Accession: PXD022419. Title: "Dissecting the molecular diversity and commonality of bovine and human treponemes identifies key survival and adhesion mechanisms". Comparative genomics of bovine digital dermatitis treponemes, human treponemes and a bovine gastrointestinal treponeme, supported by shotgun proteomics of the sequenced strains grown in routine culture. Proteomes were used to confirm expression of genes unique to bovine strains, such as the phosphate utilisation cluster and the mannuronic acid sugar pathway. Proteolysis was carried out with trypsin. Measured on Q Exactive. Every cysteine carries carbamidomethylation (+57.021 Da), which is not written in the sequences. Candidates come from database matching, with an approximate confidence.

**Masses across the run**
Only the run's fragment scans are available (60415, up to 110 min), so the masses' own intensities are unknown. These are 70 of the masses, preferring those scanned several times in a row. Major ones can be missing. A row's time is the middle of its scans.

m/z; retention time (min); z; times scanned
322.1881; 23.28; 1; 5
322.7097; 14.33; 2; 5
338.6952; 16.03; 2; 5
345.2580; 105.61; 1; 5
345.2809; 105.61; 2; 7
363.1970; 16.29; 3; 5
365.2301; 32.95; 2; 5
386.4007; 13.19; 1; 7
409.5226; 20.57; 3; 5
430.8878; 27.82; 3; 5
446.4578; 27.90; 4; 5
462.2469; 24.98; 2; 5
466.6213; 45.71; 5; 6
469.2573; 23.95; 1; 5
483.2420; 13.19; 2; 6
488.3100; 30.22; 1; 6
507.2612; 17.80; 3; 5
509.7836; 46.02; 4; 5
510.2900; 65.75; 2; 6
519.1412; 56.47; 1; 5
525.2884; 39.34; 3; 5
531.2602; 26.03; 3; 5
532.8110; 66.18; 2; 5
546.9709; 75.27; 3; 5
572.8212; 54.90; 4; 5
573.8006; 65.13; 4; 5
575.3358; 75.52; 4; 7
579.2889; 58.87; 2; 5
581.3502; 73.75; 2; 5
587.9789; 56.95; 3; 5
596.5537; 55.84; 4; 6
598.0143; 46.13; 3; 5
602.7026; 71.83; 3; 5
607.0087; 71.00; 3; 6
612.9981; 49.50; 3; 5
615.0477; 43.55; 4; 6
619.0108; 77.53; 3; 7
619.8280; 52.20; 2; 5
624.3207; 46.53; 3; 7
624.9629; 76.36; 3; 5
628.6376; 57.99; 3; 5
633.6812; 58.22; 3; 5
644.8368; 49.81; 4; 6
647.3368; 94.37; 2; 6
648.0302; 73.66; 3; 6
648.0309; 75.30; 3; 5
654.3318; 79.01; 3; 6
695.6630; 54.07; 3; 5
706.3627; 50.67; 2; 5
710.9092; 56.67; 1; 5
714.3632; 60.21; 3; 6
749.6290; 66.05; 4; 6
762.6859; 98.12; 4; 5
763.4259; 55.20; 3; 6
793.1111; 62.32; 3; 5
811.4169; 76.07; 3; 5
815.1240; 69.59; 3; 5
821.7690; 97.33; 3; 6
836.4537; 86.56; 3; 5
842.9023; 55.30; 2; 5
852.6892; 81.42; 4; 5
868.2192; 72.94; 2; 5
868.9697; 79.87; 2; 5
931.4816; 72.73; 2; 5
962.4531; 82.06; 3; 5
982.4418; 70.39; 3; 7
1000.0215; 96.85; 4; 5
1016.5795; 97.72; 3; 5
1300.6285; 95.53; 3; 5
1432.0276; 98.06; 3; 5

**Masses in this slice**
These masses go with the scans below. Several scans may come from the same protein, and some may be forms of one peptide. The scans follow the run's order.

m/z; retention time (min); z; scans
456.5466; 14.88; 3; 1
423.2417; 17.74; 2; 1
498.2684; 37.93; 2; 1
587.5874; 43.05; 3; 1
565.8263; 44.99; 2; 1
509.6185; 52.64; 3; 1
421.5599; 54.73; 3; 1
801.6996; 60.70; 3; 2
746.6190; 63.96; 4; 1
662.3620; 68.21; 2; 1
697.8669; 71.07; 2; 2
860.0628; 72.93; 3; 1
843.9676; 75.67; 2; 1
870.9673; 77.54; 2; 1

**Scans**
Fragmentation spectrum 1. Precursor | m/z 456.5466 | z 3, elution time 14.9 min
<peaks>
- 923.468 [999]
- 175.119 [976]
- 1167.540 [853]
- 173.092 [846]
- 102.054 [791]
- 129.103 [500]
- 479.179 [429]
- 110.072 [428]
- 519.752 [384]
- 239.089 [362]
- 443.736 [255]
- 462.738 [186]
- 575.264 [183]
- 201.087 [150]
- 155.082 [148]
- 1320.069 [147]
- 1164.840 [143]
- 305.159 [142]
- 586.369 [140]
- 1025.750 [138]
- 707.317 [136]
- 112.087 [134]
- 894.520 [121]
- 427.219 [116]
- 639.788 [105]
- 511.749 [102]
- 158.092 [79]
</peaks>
Peak annotations:
| m/z | ion |
|---|---|
| 102.054 | imm E |
| 112.087 | imm R-NH3 |
| 158.092 | y1-NH3 |
| 173.092 | a2 |
| 175.119 | y1 |
| 201.087 | b2 |
| 305.159 | y4^2 |
| 519.752 | y8^2 |
| 575.264 | y9-H2O^2 |
| 639.788 | y10-H2O^2 |
| 707.317 | y5-NH3 |
| 923.468 | y7 |
| 1167.540 | y9 |
Likeliest peptide: AEEDAKDRYDR [confident, 99%]

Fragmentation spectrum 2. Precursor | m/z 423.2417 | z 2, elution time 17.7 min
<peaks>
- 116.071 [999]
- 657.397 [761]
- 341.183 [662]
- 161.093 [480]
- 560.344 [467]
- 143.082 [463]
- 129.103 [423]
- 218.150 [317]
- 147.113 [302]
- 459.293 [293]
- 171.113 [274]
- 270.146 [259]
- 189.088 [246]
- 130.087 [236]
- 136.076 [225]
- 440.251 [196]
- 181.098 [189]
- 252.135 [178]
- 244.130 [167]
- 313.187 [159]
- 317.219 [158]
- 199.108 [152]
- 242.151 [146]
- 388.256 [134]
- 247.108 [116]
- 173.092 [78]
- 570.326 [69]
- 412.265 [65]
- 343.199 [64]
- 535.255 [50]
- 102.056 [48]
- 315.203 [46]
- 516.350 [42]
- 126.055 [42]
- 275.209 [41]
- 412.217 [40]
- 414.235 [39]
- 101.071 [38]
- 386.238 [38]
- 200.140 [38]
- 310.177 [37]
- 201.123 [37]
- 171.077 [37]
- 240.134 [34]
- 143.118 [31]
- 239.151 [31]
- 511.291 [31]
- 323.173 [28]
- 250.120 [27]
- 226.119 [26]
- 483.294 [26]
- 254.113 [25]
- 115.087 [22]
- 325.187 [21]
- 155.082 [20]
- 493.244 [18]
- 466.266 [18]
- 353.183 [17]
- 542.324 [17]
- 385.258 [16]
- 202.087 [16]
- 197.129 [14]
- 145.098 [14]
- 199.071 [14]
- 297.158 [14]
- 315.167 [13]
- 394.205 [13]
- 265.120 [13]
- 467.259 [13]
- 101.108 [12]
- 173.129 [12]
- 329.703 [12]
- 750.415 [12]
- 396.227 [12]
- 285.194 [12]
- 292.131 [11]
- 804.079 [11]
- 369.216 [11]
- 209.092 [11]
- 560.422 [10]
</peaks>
Peak annotations:
| m/z | ion |
|---|---|
| 101.108 | imm K |
| 129.103 | y1-H2O |
| 130.087 | y1-NH3 |
| 147.113 | y1 |
| 161.093 | a2 |
| 171.077 | b2-H2O |
| 189.088 | b2 |
| 200.140 | y2-H2O |
| 201.123 | y2-NH3 |
| 218.150 | y2 |
| 226.119 | int. TAA-H2O |
| 242.151 | int. AAV |
| 244.130 | int. TAA |
| 252.135 | int. PTA-H2O |
| 270.146 | int. PTA |
| 313.187 | int. AAVA |
| 317.219 | y3 |
| 341.183 | int. PTAA |
| 343.199 | int. TAAV |
| 388.256 | y4 |
| 414.235 | parent-H2O^2 |
| 440.251 | int. PTAAV |
| 459.293 | y5 |
| 511.291 | int. PTAAVA |
| 560.344 | y6 |
| 657.397 | y7 |
Likeliest peptide: STPTAAVAK [confident, 99%]

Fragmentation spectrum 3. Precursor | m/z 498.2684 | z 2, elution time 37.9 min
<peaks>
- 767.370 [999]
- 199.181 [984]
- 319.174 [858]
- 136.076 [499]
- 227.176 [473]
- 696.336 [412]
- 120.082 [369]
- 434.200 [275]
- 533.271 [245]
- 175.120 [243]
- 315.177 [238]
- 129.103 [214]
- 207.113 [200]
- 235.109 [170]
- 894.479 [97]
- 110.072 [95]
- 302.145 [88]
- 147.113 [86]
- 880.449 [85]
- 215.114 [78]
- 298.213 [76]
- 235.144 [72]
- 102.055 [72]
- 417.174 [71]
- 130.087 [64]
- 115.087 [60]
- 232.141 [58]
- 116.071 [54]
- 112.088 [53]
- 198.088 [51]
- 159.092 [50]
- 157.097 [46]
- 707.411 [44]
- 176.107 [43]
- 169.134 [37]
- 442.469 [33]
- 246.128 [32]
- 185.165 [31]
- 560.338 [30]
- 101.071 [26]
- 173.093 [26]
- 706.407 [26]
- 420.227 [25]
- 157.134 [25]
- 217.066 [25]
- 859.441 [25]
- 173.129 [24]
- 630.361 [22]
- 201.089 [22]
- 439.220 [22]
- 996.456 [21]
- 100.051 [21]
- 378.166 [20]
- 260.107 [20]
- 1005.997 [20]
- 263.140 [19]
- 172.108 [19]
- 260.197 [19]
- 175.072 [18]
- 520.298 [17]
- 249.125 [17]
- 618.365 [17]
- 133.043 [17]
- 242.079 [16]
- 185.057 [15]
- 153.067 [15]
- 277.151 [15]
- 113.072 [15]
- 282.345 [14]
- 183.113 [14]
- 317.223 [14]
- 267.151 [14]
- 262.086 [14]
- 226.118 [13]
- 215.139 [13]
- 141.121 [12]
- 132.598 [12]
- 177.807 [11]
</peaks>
Peak annotations: -
Likeliest peptide: unassigned
Seems to contain ions of: LLAYVDSGR [z=2] - y1 175.120, b2 227.176, y2 232.141, b3 298.213, y3 319.174, y4 434.200, y5 533.271, y6 696.336, y7 767.370, y8 880.449

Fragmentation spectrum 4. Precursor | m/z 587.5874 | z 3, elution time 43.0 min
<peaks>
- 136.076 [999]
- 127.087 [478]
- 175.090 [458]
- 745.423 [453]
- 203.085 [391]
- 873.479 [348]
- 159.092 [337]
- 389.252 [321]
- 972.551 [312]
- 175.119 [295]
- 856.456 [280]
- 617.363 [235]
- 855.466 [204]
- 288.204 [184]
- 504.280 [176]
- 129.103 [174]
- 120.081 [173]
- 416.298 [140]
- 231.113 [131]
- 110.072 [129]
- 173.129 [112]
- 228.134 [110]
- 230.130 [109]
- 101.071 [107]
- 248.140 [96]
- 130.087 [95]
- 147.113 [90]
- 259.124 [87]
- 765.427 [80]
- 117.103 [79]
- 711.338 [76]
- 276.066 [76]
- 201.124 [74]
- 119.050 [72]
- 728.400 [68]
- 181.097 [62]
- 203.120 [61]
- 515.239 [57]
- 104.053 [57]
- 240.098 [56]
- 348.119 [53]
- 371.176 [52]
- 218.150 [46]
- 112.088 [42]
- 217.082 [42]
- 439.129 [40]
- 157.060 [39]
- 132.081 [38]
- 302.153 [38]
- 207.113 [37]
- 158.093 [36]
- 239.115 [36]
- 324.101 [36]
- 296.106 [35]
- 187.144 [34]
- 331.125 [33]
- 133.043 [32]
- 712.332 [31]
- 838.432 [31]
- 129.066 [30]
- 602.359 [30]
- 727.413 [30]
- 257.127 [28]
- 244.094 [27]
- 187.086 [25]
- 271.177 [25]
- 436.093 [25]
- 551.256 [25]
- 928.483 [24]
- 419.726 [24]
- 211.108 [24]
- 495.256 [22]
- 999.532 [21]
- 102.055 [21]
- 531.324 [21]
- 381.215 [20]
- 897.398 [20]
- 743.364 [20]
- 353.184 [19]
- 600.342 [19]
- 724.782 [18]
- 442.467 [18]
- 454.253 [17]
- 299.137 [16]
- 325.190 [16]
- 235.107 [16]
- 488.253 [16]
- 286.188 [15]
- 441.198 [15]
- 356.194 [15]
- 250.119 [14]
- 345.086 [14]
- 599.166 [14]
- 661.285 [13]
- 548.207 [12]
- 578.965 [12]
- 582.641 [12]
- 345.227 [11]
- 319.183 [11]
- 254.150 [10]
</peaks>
Peak annotations:
| m/z | ion |
|---|---|
| 112.088 | imm R-NH3 |
| 129.103 | y1-H2O |
| 130.087 | y1-NH3 |
| 133.043 | imm C(cam) |
| 136.076 | imm Y |
| 147.113 | y1 |
| 286.188 | y2-NH3 |
| 296.106 | a2 |
| 324.101 | b2 |
| 416.298 | y3 |
| 439.129 | b3 |
| 531.324 | y4 |
| 599.166 | b4 |
| 602.359 | y5 |
| 765.427 | y6 |
| 928.483 | y7 |
| 999.532 | y8 |
Likeliest peptide: YCDCYAYYADLRK [confident, 99%]

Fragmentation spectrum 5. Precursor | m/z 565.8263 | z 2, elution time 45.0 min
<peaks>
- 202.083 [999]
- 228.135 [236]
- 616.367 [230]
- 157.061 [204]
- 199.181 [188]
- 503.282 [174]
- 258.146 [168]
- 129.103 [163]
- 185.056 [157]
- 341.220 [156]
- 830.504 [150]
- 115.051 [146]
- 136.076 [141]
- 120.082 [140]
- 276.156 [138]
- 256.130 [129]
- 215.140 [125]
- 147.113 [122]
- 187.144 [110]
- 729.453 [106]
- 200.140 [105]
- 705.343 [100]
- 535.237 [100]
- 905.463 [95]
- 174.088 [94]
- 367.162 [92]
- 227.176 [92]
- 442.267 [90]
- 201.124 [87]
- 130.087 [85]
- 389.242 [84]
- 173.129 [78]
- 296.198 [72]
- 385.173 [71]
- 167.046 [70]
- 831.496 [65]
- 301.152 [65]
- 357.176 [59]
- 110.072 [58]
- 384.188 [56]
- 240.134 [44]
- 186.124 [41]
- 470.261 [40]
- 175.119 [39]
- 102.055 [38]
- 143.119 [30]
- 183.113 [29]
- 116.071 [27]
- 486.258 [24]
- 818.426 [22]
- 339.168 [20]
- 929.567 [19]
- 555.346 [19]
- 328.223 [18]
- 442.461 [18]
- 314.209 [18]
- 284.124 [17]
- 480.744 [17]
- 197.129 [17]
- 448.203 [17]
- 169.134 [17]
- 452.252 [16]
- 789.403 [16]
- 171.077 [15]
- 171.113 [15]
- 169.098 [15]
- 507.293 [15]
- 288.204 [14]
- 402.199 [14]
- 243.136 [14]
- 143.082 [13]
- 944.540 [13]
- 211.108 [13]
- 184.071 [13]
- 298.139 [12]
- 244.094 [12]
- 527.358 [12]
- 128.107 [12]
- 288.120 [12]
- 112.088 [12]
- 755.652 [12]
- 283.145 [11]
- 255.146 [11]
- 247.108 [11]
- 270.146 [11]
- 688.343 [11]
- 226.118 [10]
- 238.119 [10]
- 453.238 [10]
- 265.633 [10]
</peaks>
Peak annotations:
| m/z | ion |
|---|---|
| 102.055 | imm E |
| 129.103 | y1-H2O |
| 130.087 | y1-NH3 |
| 147.113 | y1 |
| 173.129 | int. VT-CO |
| 174.088 | a2 |
| 183.113 | int. VT-H2O |
| 184.071 | b2-H2O |
| 185.056 | b2-NH3 |
| 187.144 | int. TI-CO |
| 197.129 | int. TI-H2O |
| 199.181 | int. IL-CO |
| 200.140 | int. LN-CO |
| 201.124 | int. VT |
| 202.083 | b2 |
| 215.140 | int. TI |
| 227.176 | int. IL |
| 228.135 | int. LN |
| 243.136 | int. IE |
| 258.146 | y2-H2O |
| 276.156 | y2 |
| 283.145 | b3-H2O |
| 284.124 | b3-NH3 |
| 296.198 | int. VTI-H2O |
| 301.152 | b3 |
| 314.209 | int. VTI |
| 328.223 | int. TIL |
| 339.168 | int. NIE-H2O |
| 341.220 | int. ILN |
| 357.176 | int. NIE |
| 384.188 | b4-H2O |
| 385.173 | b4-NH3 |
| 389.242 | y3 |
| 402.199 | b4 |
| 442.267 | int. TILN |
| 470.261 | int. LNIE |
| 486.258 | y4-NH3 |
| 503.282 | y4 |
| 616.367 | y5 |
| 729.453 | y6 |
| 830.504 | y7 |
| 929.567 | y8 |
Likeliest peptide: SNVTILNIEK [confident, 99%]

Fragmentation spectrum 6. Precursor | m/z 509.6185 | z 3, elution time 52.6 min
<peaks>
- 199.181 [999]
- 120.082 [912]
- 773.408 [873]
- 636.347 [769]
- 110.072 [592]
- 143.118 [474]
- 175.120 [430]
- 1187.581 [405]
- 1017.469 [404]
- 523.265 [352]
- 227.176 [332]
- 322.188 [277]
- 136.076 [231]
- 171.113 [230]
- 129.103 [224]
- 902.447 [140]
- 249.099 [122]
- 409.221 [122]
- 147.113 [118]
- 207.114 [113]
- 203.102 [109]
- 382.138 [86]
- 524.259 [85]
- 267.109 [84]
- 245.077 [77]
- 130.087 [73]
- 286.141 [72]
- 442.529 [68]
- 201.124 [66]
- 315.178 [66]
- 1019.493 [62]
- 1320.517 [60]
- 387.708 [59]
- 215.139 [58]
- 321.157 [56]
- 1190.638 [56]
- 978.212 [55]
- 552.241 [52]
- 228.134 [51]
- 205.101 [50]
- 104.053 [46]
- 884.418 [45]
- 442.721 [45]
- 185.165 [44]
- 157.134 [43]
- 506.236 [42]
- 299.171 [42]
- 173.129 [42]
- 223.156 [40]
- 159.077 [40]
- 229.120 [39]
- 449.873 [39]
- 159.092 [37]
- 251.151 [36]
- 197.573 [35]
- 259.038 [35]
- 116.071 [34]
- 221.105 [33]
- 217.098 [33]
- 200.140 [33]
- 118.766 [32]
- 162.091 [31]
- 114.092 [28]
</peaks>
Peak annotations:
| m/z | ion |
|---|---|
| 110.072 | imm H |
| 136.076 | imm Y |
| 143.118 | int. IG-CO |
| 171.113 | int. IG |
| 175.120 | y1 |
| 199.181 | a2 |
| 200.140 | int. LN-CO |
| 201.124 | int. ID-CO |
| 223.156 | int. HL-CO |
| 227.176 | b2 |
| 228.134 | int. LN |
| 229.120 | int. ID |
| 245.077 | int. DE |
| 249.099 | int. EH-H2O |
| 251.151 | int. HL |
| 267.109 | int. EH |
| 286.141 | int. GID |
| 299.171 | int. LNA |
| 321.157 | y2-NH3 |
| 382.138 | int. DEH |
| 409.221 | y3 |
| 442.721 | y7-H2O^2 |
| 506.236 | y4-NH3 |
| 523.265 | y4 |
| 636.347 | y5 |
| 773.408 | y6 |
| 902.447 | y7 |
| 1017.469 | y8 |
| 1187.581 | y10 |
Likeliest peptide: LLIGIDEHLNAYR [confident, 99%]

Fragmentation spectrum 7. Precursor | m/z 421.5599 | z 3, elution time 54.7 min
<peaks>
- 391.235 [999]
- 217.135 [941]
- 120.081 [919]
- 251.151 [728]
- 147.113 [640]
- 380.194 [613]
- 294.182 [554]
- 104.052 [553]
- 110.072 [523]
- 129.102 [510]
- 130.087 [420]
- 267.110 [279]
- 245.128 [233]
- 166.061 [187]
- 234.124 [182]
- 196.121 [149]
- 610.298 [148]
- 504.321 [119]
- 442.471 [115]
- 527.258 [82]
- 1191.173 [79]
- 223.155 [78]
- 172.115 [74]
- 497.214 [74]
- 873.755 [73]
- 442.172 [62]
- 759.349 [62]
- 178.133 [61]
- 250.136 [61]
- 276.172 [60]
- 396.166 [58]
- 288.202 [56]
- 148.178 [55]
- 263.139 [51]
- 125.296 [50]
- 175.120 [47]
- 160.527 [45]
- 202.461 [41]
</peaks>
Peak annotations:
| m/z | ion |
|---|---|
| 104.052 | imm M |
| 110.072 | imm H |
| 120.081 | imm F |
| 129.102 | y1-H2O |
| 130.087 | y1-NH3 |
| 147.113 | y1 |
| 196.121 | y3^2 |
| 217.135 | int. PF-CO |
| 223.155 | a2 |
| 245.128 | int. PF |
| 251.151 | b2 |
| 267.110 | int. HE |
| 276.172 | y2-H2O |
| 294.182 | y2 |
| 380.194 | b3 |
| 391.235 | y3 |
| 504.321 | y4 |
| 527.258 | b4 |
| 610.298 | b5-H2O |
| 759.349 | b6 |
Likeliest peptide: LHEFTMLPFK [confident, 99%]

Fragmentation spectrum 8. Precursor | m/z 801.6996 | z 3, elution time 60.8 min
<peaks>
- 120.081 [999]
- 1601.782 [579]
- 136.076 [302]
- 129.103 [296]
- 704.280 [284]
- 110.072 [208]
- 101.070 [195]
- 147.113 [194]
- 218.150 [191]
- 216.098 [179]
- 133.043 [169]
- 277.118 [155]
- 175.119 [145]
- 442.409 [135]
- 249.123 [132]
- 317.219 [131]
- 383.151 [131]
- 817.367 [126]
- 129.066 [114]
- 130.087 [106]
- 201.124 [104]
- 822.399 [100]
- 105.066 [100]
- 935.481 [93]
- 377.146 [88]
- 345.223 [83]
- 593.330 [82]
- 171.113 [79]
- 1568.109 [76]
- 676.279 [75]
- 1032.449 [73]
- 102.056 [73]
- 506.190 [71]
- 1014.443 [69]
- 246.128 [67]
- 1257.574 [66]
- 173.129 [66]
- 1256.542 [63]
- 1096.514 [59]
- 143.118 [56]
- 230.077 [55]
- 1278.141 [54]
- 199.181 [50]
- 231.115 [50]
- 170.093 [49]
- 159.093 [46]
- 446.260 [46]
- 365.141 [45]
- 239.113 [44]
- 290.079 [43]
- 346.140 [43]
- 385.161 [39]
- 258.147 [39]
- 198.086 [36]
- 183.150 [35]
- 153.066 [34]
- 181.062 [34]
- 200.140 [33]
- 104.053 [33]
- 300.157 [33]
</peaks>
Peak annotations:
| m/z | ion |
|---|---|
| 101.070 | imm Q |
| 102.056 | imm E |
| 104.053 | imm M |
| 110.072 | imm H |
| 120.081 | imm F |
| 129.103 | y1-H2O |
| 130.087 | y1-NH3 |
| 133.043 | imm C(cam) |
| 136.076 | imm Y |
| 143.118 | int. VA-CO |
| 147.113 | y1 |
| 171.113 | int. VA |
| 198.086 | int. SQ-H2O |
| 200.140 | y2-H2O |
| 201.124 | y2-NH3 |
| 216.098 | int. SQ |
| 218.150 | y2 |
| 230.077 | int. ND |
| 239.113 | int. HT |
| 249.123 | int. FE-CO |
| 277.118 | int. FE |
| 290.079 | int. EC |
| 300.157 | int. EVA |
| 317.219 | y3 |
| 365.141 | b3-H2O |
| 377.146 | int. NDF |
| 383.151 | b3 |
| 446.260 | y4 |
| 506.190 | int. NDFE |
| 593.330 | y5 |
| 704.280 | b6 |
| 817.367 | b7 |
| 822.399 | y7 |
| 935.481 | y8 |
| 1014.443 | b9-H2O |
| 1032.449 | b9 |
Likeliest peptide: NMHTGYLSQFECINDFEVAK [confident, 99%]

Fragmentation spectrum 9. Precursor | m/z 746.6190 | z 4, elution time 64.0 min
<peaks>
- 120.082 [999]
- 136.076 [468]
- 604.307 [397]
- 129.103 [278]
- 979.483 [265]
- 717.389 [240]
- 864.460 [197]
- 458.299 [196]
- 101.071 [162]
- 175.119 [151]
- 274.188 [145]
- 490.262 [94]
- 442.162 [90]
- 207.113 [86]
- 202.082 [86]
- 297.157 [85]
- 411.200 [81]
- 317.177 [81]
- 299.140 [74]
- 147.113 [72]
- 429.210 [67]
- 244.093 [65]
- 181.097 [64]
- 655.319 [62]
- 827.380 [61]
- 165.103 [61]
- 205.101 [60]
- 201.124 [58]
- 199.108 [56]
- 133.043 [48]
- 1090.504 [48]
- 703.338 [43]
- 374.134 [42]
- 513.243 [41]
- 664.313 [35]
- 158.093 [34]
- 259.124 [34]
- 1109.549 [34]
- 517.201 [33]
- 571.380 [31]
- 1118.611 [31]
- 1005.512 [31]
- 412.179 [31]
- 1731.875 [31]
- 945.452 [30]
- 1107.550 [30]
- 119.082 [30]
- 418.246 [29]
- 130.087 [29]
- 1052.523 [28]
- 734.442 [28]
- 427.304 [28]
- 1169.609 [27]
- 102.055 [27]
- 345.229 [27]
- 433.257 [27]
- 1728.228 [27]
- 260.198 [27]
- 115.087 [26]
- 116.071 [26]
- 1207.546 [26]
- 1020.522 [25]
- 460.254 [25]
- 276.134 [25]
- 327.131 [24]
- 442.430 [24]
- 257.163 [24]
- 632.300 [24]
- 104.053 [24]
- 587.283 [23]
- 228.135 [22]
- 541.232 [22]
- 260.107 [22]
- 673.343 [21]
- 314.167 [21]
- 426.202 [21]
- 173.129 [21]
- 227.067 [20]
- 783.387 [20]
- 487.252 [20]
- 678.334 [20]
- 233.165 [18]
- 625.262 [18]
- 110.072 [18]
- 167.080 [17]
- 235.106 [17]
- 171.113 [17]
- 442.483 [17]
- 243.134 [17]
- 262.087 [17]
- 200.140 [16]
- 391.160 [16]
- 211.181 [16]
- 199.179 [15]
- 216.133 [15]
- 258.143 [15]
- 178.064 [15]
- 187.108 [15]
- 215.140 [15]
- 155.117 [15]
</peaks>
Peak annotations:
| m/z | ion |
|---|---|
| 101.071 | imm Q |
| 102.055 | a1 |
| 120.082 | imm F |
| 158.093 | y1-NH3 |
| 171.113 | int. PT-CO |
| 175.119 | y1 |
| 181.097 | int. PT-H2O |
| 199.108 | int. PT |
| 200.140 | int. IN-CO |
| 202.082 | int. NS |
| 216.133 | int. SK |
| 228.135 | int. IN |
| 244.093 | int. QD |
| 257.163 | y2-NH3 |
| 274.188 | y2 |
| 276.134 | int. FQ |
| 297.157 | b3-H2O |
| 391.160 | int. FQD |
| 411.200 | b4-H2O |
| 412.179 | b4-NH3 |
| 429.210 | b4 |
| 490.262 | y4 |
| 587.283 | y5-NH3 |
| 604.307 | y5 |
| 655.319 | b6-H2O |
| 678.334 | b12-H2O^2 |
| 717.389 | y6 |
| 783.387 | b7-H2O |
| 864.460 | y7 |
| 979.483 | y8 |
| 1107.550 | y9 |
Likeliest peptide: EGKNPFQLDSKEPTASFQDFINSEVR [probable, 90%]
Looks chimeric with: YYDVVTCQTQDMYLPTLK [z=3] - y1 147.113, y2 260.198, b3 442.162, y4 458.299, b4 541.232, y5 571.380, y6 734.442

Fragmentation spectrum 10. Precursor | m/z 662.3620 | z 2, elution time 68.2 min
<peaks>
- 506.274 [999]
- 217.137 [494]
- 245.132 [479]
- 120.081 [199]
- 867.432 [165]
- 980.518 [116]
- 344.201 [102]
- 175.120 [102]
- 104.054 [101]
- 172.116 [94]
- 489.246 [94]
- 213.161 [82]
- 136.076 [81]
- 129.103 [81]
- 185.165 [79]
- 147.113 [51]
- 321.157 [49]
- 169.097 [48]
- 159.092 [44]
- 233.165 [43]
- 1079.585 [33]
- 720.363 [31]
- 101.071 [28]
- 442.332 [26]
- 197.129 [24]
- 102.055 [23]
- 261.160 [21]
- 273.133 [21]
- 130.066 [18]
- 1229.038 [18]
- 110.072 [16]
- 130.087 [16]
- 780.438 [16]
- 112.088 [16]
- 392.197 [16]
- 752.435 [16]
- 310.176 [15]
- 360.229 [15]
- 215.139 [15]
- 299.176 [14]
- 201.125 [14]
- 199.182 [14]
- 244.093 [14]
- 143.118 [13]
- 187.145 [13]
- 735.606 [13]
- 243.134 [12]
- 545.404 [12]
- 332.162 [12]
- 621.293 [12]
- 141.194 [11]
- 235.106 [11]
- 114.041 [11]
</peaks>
Peak annotations:
| m/z | ion |
|---|---|
| 104.054 | imm M |
| 112.088 | imm R-NH3 |
| 120.081 | imm F |
| 136.076 | imm Y |
| 169.097 | int. PA |
| 175.120 | y1 |
| 185.165 | int. LV-CO |
| 213.161 | int. LV |
| 217.137 | a2 |
| 233.165 | int. LF-CO |
| 235.106 | int. AY |
| 245.132 | b2 |
| 261.160 | int. LF |
| 321.157 | y2-NH3 |
| 332.162 | int. PAY |
| 344.201 | b3 |
| 360.229 | int. VLF |
| 392.197 | y3-NH3 |
| 489.246 | y4-NH3 |
| 506.274 | y4 |
| 621.293 | y5 |
| 720.363 | y6 |
| 867.432 | y7 |
| 980.518 | y8 |
| 1079.585 | y9 |
Likeliest peptide: MLVLFVDPAYR [confident, 99%]

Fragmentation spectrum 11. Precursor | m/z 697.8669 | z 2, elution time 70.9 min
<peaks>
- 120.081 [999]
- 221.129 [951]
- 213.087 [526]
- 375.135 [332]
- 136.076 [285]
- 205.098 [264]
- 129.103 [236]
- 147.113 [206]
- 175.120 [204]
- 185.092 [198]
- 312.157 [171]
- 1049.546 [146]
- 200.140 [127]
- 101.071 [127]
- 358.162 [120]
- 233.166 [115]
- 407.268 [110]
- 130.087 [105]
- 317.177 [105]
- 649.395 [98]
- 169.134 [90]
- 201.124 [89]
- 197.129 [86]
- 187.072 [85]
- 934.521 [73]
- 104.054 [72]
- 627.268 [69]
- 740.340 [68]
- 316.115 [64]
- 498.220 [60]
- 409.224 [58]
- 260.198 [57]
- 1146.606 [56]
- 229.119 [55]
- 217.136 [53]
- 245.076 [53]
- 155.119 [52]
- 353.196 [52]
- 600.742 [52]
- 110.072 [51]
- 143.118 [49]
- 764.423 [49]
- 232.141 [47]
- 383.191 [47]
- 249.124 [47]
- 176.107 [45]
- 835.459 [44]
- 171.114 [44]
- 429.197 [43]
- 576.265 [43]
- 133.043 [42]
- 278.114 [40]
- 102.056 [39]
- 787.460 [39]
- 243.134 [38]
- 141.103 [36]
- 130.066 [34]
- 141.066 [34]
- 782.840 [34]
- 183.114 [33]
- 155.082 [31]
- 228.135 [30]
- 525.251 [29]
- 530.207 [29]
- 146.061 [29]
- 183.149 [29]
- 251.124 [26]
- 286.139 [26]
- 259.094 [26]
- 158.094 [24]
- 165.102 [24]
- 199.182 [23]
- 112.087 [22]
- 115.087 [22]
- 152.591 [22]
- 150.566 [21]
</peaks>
Peak annotations:
| m/z | ion |
|---|---|
| 102.056 | imm E |
| 120.081 | imm F |
| 129.103 | y1-H2O |
| 130.087 | y1-NH3 |
| 147.113 | y1 |
| 221.129 | a2 |
| 249.124 | b2 |
| 260.198 | y2 |
| 286.139 | int. DVA |
| 312.157 | int. PDV |
| 316.115 | int. ADE |
| 358.162 | int. DEL |
| 383.191 | int. PDVA |
| 407.268 | y3 |
| 409.224 | y7-H2O^2 |
| 429.197 | int. ADEL |
| 498.220 | int. PDVAD |
| 627.268 | int. PDVADE |
| 649.395 | y5 |
| 764.423 | y6 |
| 835.459 | y7 |
| 934.521 | y8 |
| 1049.546 | y9 |
| 1146.606 | y10 |
Likeliest peptide: TFPDVADELFLK [confident, 99%]

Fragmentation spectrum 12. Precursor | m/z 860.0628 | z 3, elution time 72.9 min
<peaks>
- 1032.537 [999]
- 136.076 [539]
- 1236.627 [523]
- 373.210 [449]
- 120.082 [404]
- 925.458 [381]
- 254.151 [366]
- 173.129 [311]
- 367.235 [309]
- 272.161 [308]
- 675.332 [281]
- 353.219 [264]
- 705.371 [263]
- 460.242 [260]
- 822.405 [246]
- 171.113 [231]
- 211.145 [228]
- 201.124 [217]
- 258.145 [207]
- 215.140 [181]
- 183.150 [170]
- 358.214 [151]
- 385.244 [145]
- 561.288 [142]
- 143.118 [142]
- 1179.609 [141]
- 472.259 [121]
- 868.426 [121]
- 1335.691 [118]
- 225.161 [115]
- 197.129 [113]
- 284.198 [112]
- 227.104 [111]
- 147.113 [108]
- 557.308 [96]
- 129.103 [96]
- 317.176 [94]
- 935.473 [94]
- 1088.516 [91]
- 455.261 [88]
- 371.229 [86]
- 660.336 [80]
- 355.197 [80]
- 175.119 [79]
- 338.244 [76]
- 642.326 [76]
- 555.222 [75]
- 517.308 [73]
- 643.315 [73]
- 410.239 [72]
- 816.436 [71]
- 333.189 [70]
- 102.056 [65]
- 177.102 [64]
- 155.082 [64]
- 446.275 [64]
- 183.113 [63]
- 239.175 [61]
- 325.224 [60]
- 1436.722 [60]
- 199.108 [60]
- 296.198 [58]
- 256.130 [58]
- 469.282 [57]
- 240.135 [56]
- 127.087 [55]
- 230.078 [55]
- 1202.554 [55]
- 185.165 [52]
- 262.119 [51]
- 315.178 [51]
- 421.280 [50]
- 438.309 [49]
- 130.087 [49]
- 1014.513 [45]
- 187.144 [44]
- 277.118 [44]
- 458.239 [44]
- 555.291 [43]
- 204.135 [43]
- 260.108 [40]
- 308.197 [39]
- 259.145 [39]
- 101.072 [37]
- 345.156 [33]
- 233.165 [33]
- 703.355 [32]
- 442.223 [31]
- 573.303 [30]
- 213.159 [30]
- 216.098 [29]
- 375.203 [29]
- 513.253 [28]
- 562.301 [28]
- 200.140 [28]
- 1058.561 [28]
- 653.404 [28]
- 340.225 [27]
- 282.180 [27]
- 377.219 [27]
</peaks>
Peak annotations:
| m/z | ion |
|---|---|
| 102.056 | imm E |
| 120.082 | imm F |
| 127.087 | a2 |
| 136.076 | imm Y |
| 155.082 | b2 |
| 175.119 | y1 |
| 256.130 | b3 |
| 315.178 | y3-H2O |
| 333.189 | y3 |
| 446.275 | y4 |
| 513.253 | b5 |
| 517.308 | y5 |
| 705.371 | y7 |
| 868.426 | y8 |
| 925.458 | y9 |
| 1088.516 | y10 |
| 1202.554 | y11 |
Likeliest peptide: GPTWASSLFEDNANYGYGMALGTR [confident, 99%]
Looks chimeric with: LGITVGFPLFNTSPEK [z=2] - y1 147.113, b2 171.113, b3 284.198, y3 373.210, b4 385.244, y4 460.242, y5 561.288, y6 675.332, y7 822.405, y9 1032.537, y10 1179.609, y11 1236.627, y12 1335.691

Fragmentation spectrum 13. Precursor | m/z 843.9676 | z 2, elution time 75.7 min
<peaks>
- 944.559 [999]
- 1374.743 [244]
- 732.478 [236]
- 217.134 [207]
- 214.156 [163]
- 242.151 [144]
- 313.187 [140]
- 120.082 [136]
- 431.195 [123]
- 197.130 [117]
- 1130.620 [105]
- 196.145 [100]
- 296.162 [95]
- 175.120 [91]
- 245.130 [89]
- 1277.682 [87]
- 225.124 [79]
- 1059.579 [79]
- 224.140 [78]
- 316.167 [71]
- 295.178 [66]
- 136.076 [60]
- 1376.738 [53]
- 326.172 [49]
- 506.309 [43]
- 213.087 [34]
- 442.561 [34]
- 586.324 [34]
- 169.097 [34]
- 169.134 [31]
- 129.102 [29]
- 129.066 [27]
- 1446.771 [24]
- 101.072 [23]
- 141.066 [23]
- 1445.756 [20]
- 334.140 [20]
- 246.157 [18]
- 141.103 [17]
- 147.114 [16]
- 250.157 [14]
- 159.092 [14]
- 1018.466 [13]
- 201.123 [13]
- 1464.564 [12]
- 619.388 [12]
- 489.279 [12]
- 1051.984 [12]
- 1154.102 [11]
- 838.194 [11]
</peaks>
Peak annotations:
| m/z | ion |
|---|---|
| 101.072 | a1 |
| 120.082 | imm F |
| 141.103 | int. AP-CO |
| 169.097 | int. AP |
| 175.120 | y1 |
| 213.087 | int. DP |
| 214.156 | a2 |
| 217.134 | int. PF-CO |
| 224.140 | b2-H2O |
| 225.124 | b2-NH3 |
| 242.151 | b2 |
| 245.130 | int. PF |
| 246.157 | y2 |
| 295.178 | b3-H2O |
| 296.162 | b3-NH3 |
| 313.187 | b3 |
| 316.167 | int. APF |
| 326.172 | int. PDL |
| 334.140 | int. FAD |
| 431.195 | int. PFAD |
| 489.279 | y4-NH3 |
| 506.309 | y4 |
| 586.324 | int. PDLIF |
| 619.388 | y5 |
| 732.478 | y6 |
| 944.559 | y8 |
| 1059.579 | y9 |
| 1130.620 | y10 |
| 1277.682 | y11 |
| 1374.743 | y12 |
Likeliest peptide: QLAPFADPDLIFIAR [confident, 99%]

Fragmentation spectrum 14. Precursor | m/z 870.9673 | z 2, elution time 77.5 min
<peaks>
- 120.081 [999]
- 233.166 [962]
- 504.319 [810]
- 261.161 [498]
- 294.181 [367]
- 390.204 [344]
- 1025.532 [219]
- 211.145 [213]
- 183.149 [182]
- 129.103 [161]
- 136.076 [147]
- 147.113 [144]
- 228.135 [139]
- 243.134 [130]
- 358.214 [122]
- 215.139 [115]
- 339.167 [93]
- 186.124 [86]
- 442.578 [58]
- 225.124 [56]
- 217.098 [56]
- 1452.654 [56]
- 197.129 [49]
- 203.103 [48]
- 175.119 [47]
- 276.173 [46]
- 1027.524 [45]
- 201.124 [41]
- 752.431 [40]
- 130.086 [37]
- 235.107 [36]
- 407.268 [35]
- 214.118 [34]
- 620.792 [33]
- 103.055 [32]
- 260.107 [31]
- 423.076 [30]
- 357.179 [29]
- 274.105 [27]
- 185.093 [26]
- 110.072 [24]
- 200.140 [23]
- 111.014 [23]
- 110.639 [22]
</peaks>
Peak annotations:
| m/z | ion |
|---|---|
| 120.081 | imm F |
| 129.103 | y1-H2O |
| 130.086 | y1-NH3 |
| 147.113 | y1 |
| 183.149 | int. PL-CO |
| 186.124 | int. NV-CO |
| 200.140 | int. LN-CO |
| 211.145 | int. PL |
| 214.118 | int. NV |
| 215.139 | int. LE-CO |
| 225.124 | int. LE-H2O |
| 228.135 | int. LN |
| 233.166 | a2 |
| 243.134 | int. LE |
| 261.161 | b2 |
| 274.105 | int. GTD |
| 276.173 | y2-H2O |
| 294.181 | y2 |
| 339.167 | int. ELN-H2O |
| 357.179 | int. ELN |
| 358.214 | int. PLF |
| 390.204 | b3 |
| 407.268 | y3 |
| 504.319 | y4 |
| 752.431 | y6 |
| 1025.532 | y9 |
Likeliest peptide: FLELNVGTDFTPLFK [confident, 99%]

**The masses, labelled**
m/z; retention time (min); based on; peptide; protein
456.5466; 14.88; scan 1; AEEDAKDRYDR; nifJ
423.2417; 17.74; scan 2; STPTAAVAK; nifJ
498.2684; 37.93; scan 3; unknown; -
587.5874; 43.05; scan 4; YCDCYAYYADLRK; N-acetyltransferase domain-containing protein (A0A0B7GXI5)
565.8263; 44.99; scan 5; SNVTILNIEK; N-acetyltransferase domain-containing protein (A0A0B7GXI5)
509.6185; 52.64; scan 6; LLIGIDEHLNAYR; N-acetyltransferase domain-containing protein (A0A0B7GXI5)
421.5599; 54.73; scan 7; LHEFTMLPFK; N-acetyltransferase domain-containing protein (A0A0B7GXI5)
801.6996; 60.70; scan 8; NMHTGYLSQFECINDFEVAK; N-acetyltransferase domain-containing protein (A0A0B7GXI5)
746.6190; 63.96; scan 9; EGKNPFQLDSKEPTASFQDFINSEVR; nifJ
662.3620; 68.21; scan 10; MLVLFVDPAYR; N-acetyltransferase domain-containing protein (A0A0B7GXI5)
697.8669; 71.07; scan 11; TFPDVADELFLK; nifJ
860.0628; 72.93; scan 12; GPTWASSLFEDNANYGYGMALGTR; nifJ
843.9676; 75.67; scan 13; QLAPFADPDLIFIAR; N-acetyltransferase domain-containing protein (A0A0B7GXI5)
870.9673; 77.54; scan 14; FLELNVGTDFTPLFK; nifJ

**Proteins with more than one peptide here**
- Scans 1, 2, 9, 11, 12 and 14: 6 peptides of Pyruvate:ferredoxin (Flavodoxin) oxidoreductase (nifJ, A0AAE6IUL6, Treponema phagedenis). These scans cover residues 861-884, 897-911, 1037-1045, 1141-1166 and 1173-1195 of its 1202 residues.
- Scans 4, 5, 6, 7, 8, 10 and 13: 7 peptides of N-acetyltransferase domain-containing protein (FUT82_12740, A0A0B7GXI5, Treponema phagedenis). These scans cover residues 2-11, 15-24, 72-104, 169-181, 247-261 and 308-318 of its 376 residues.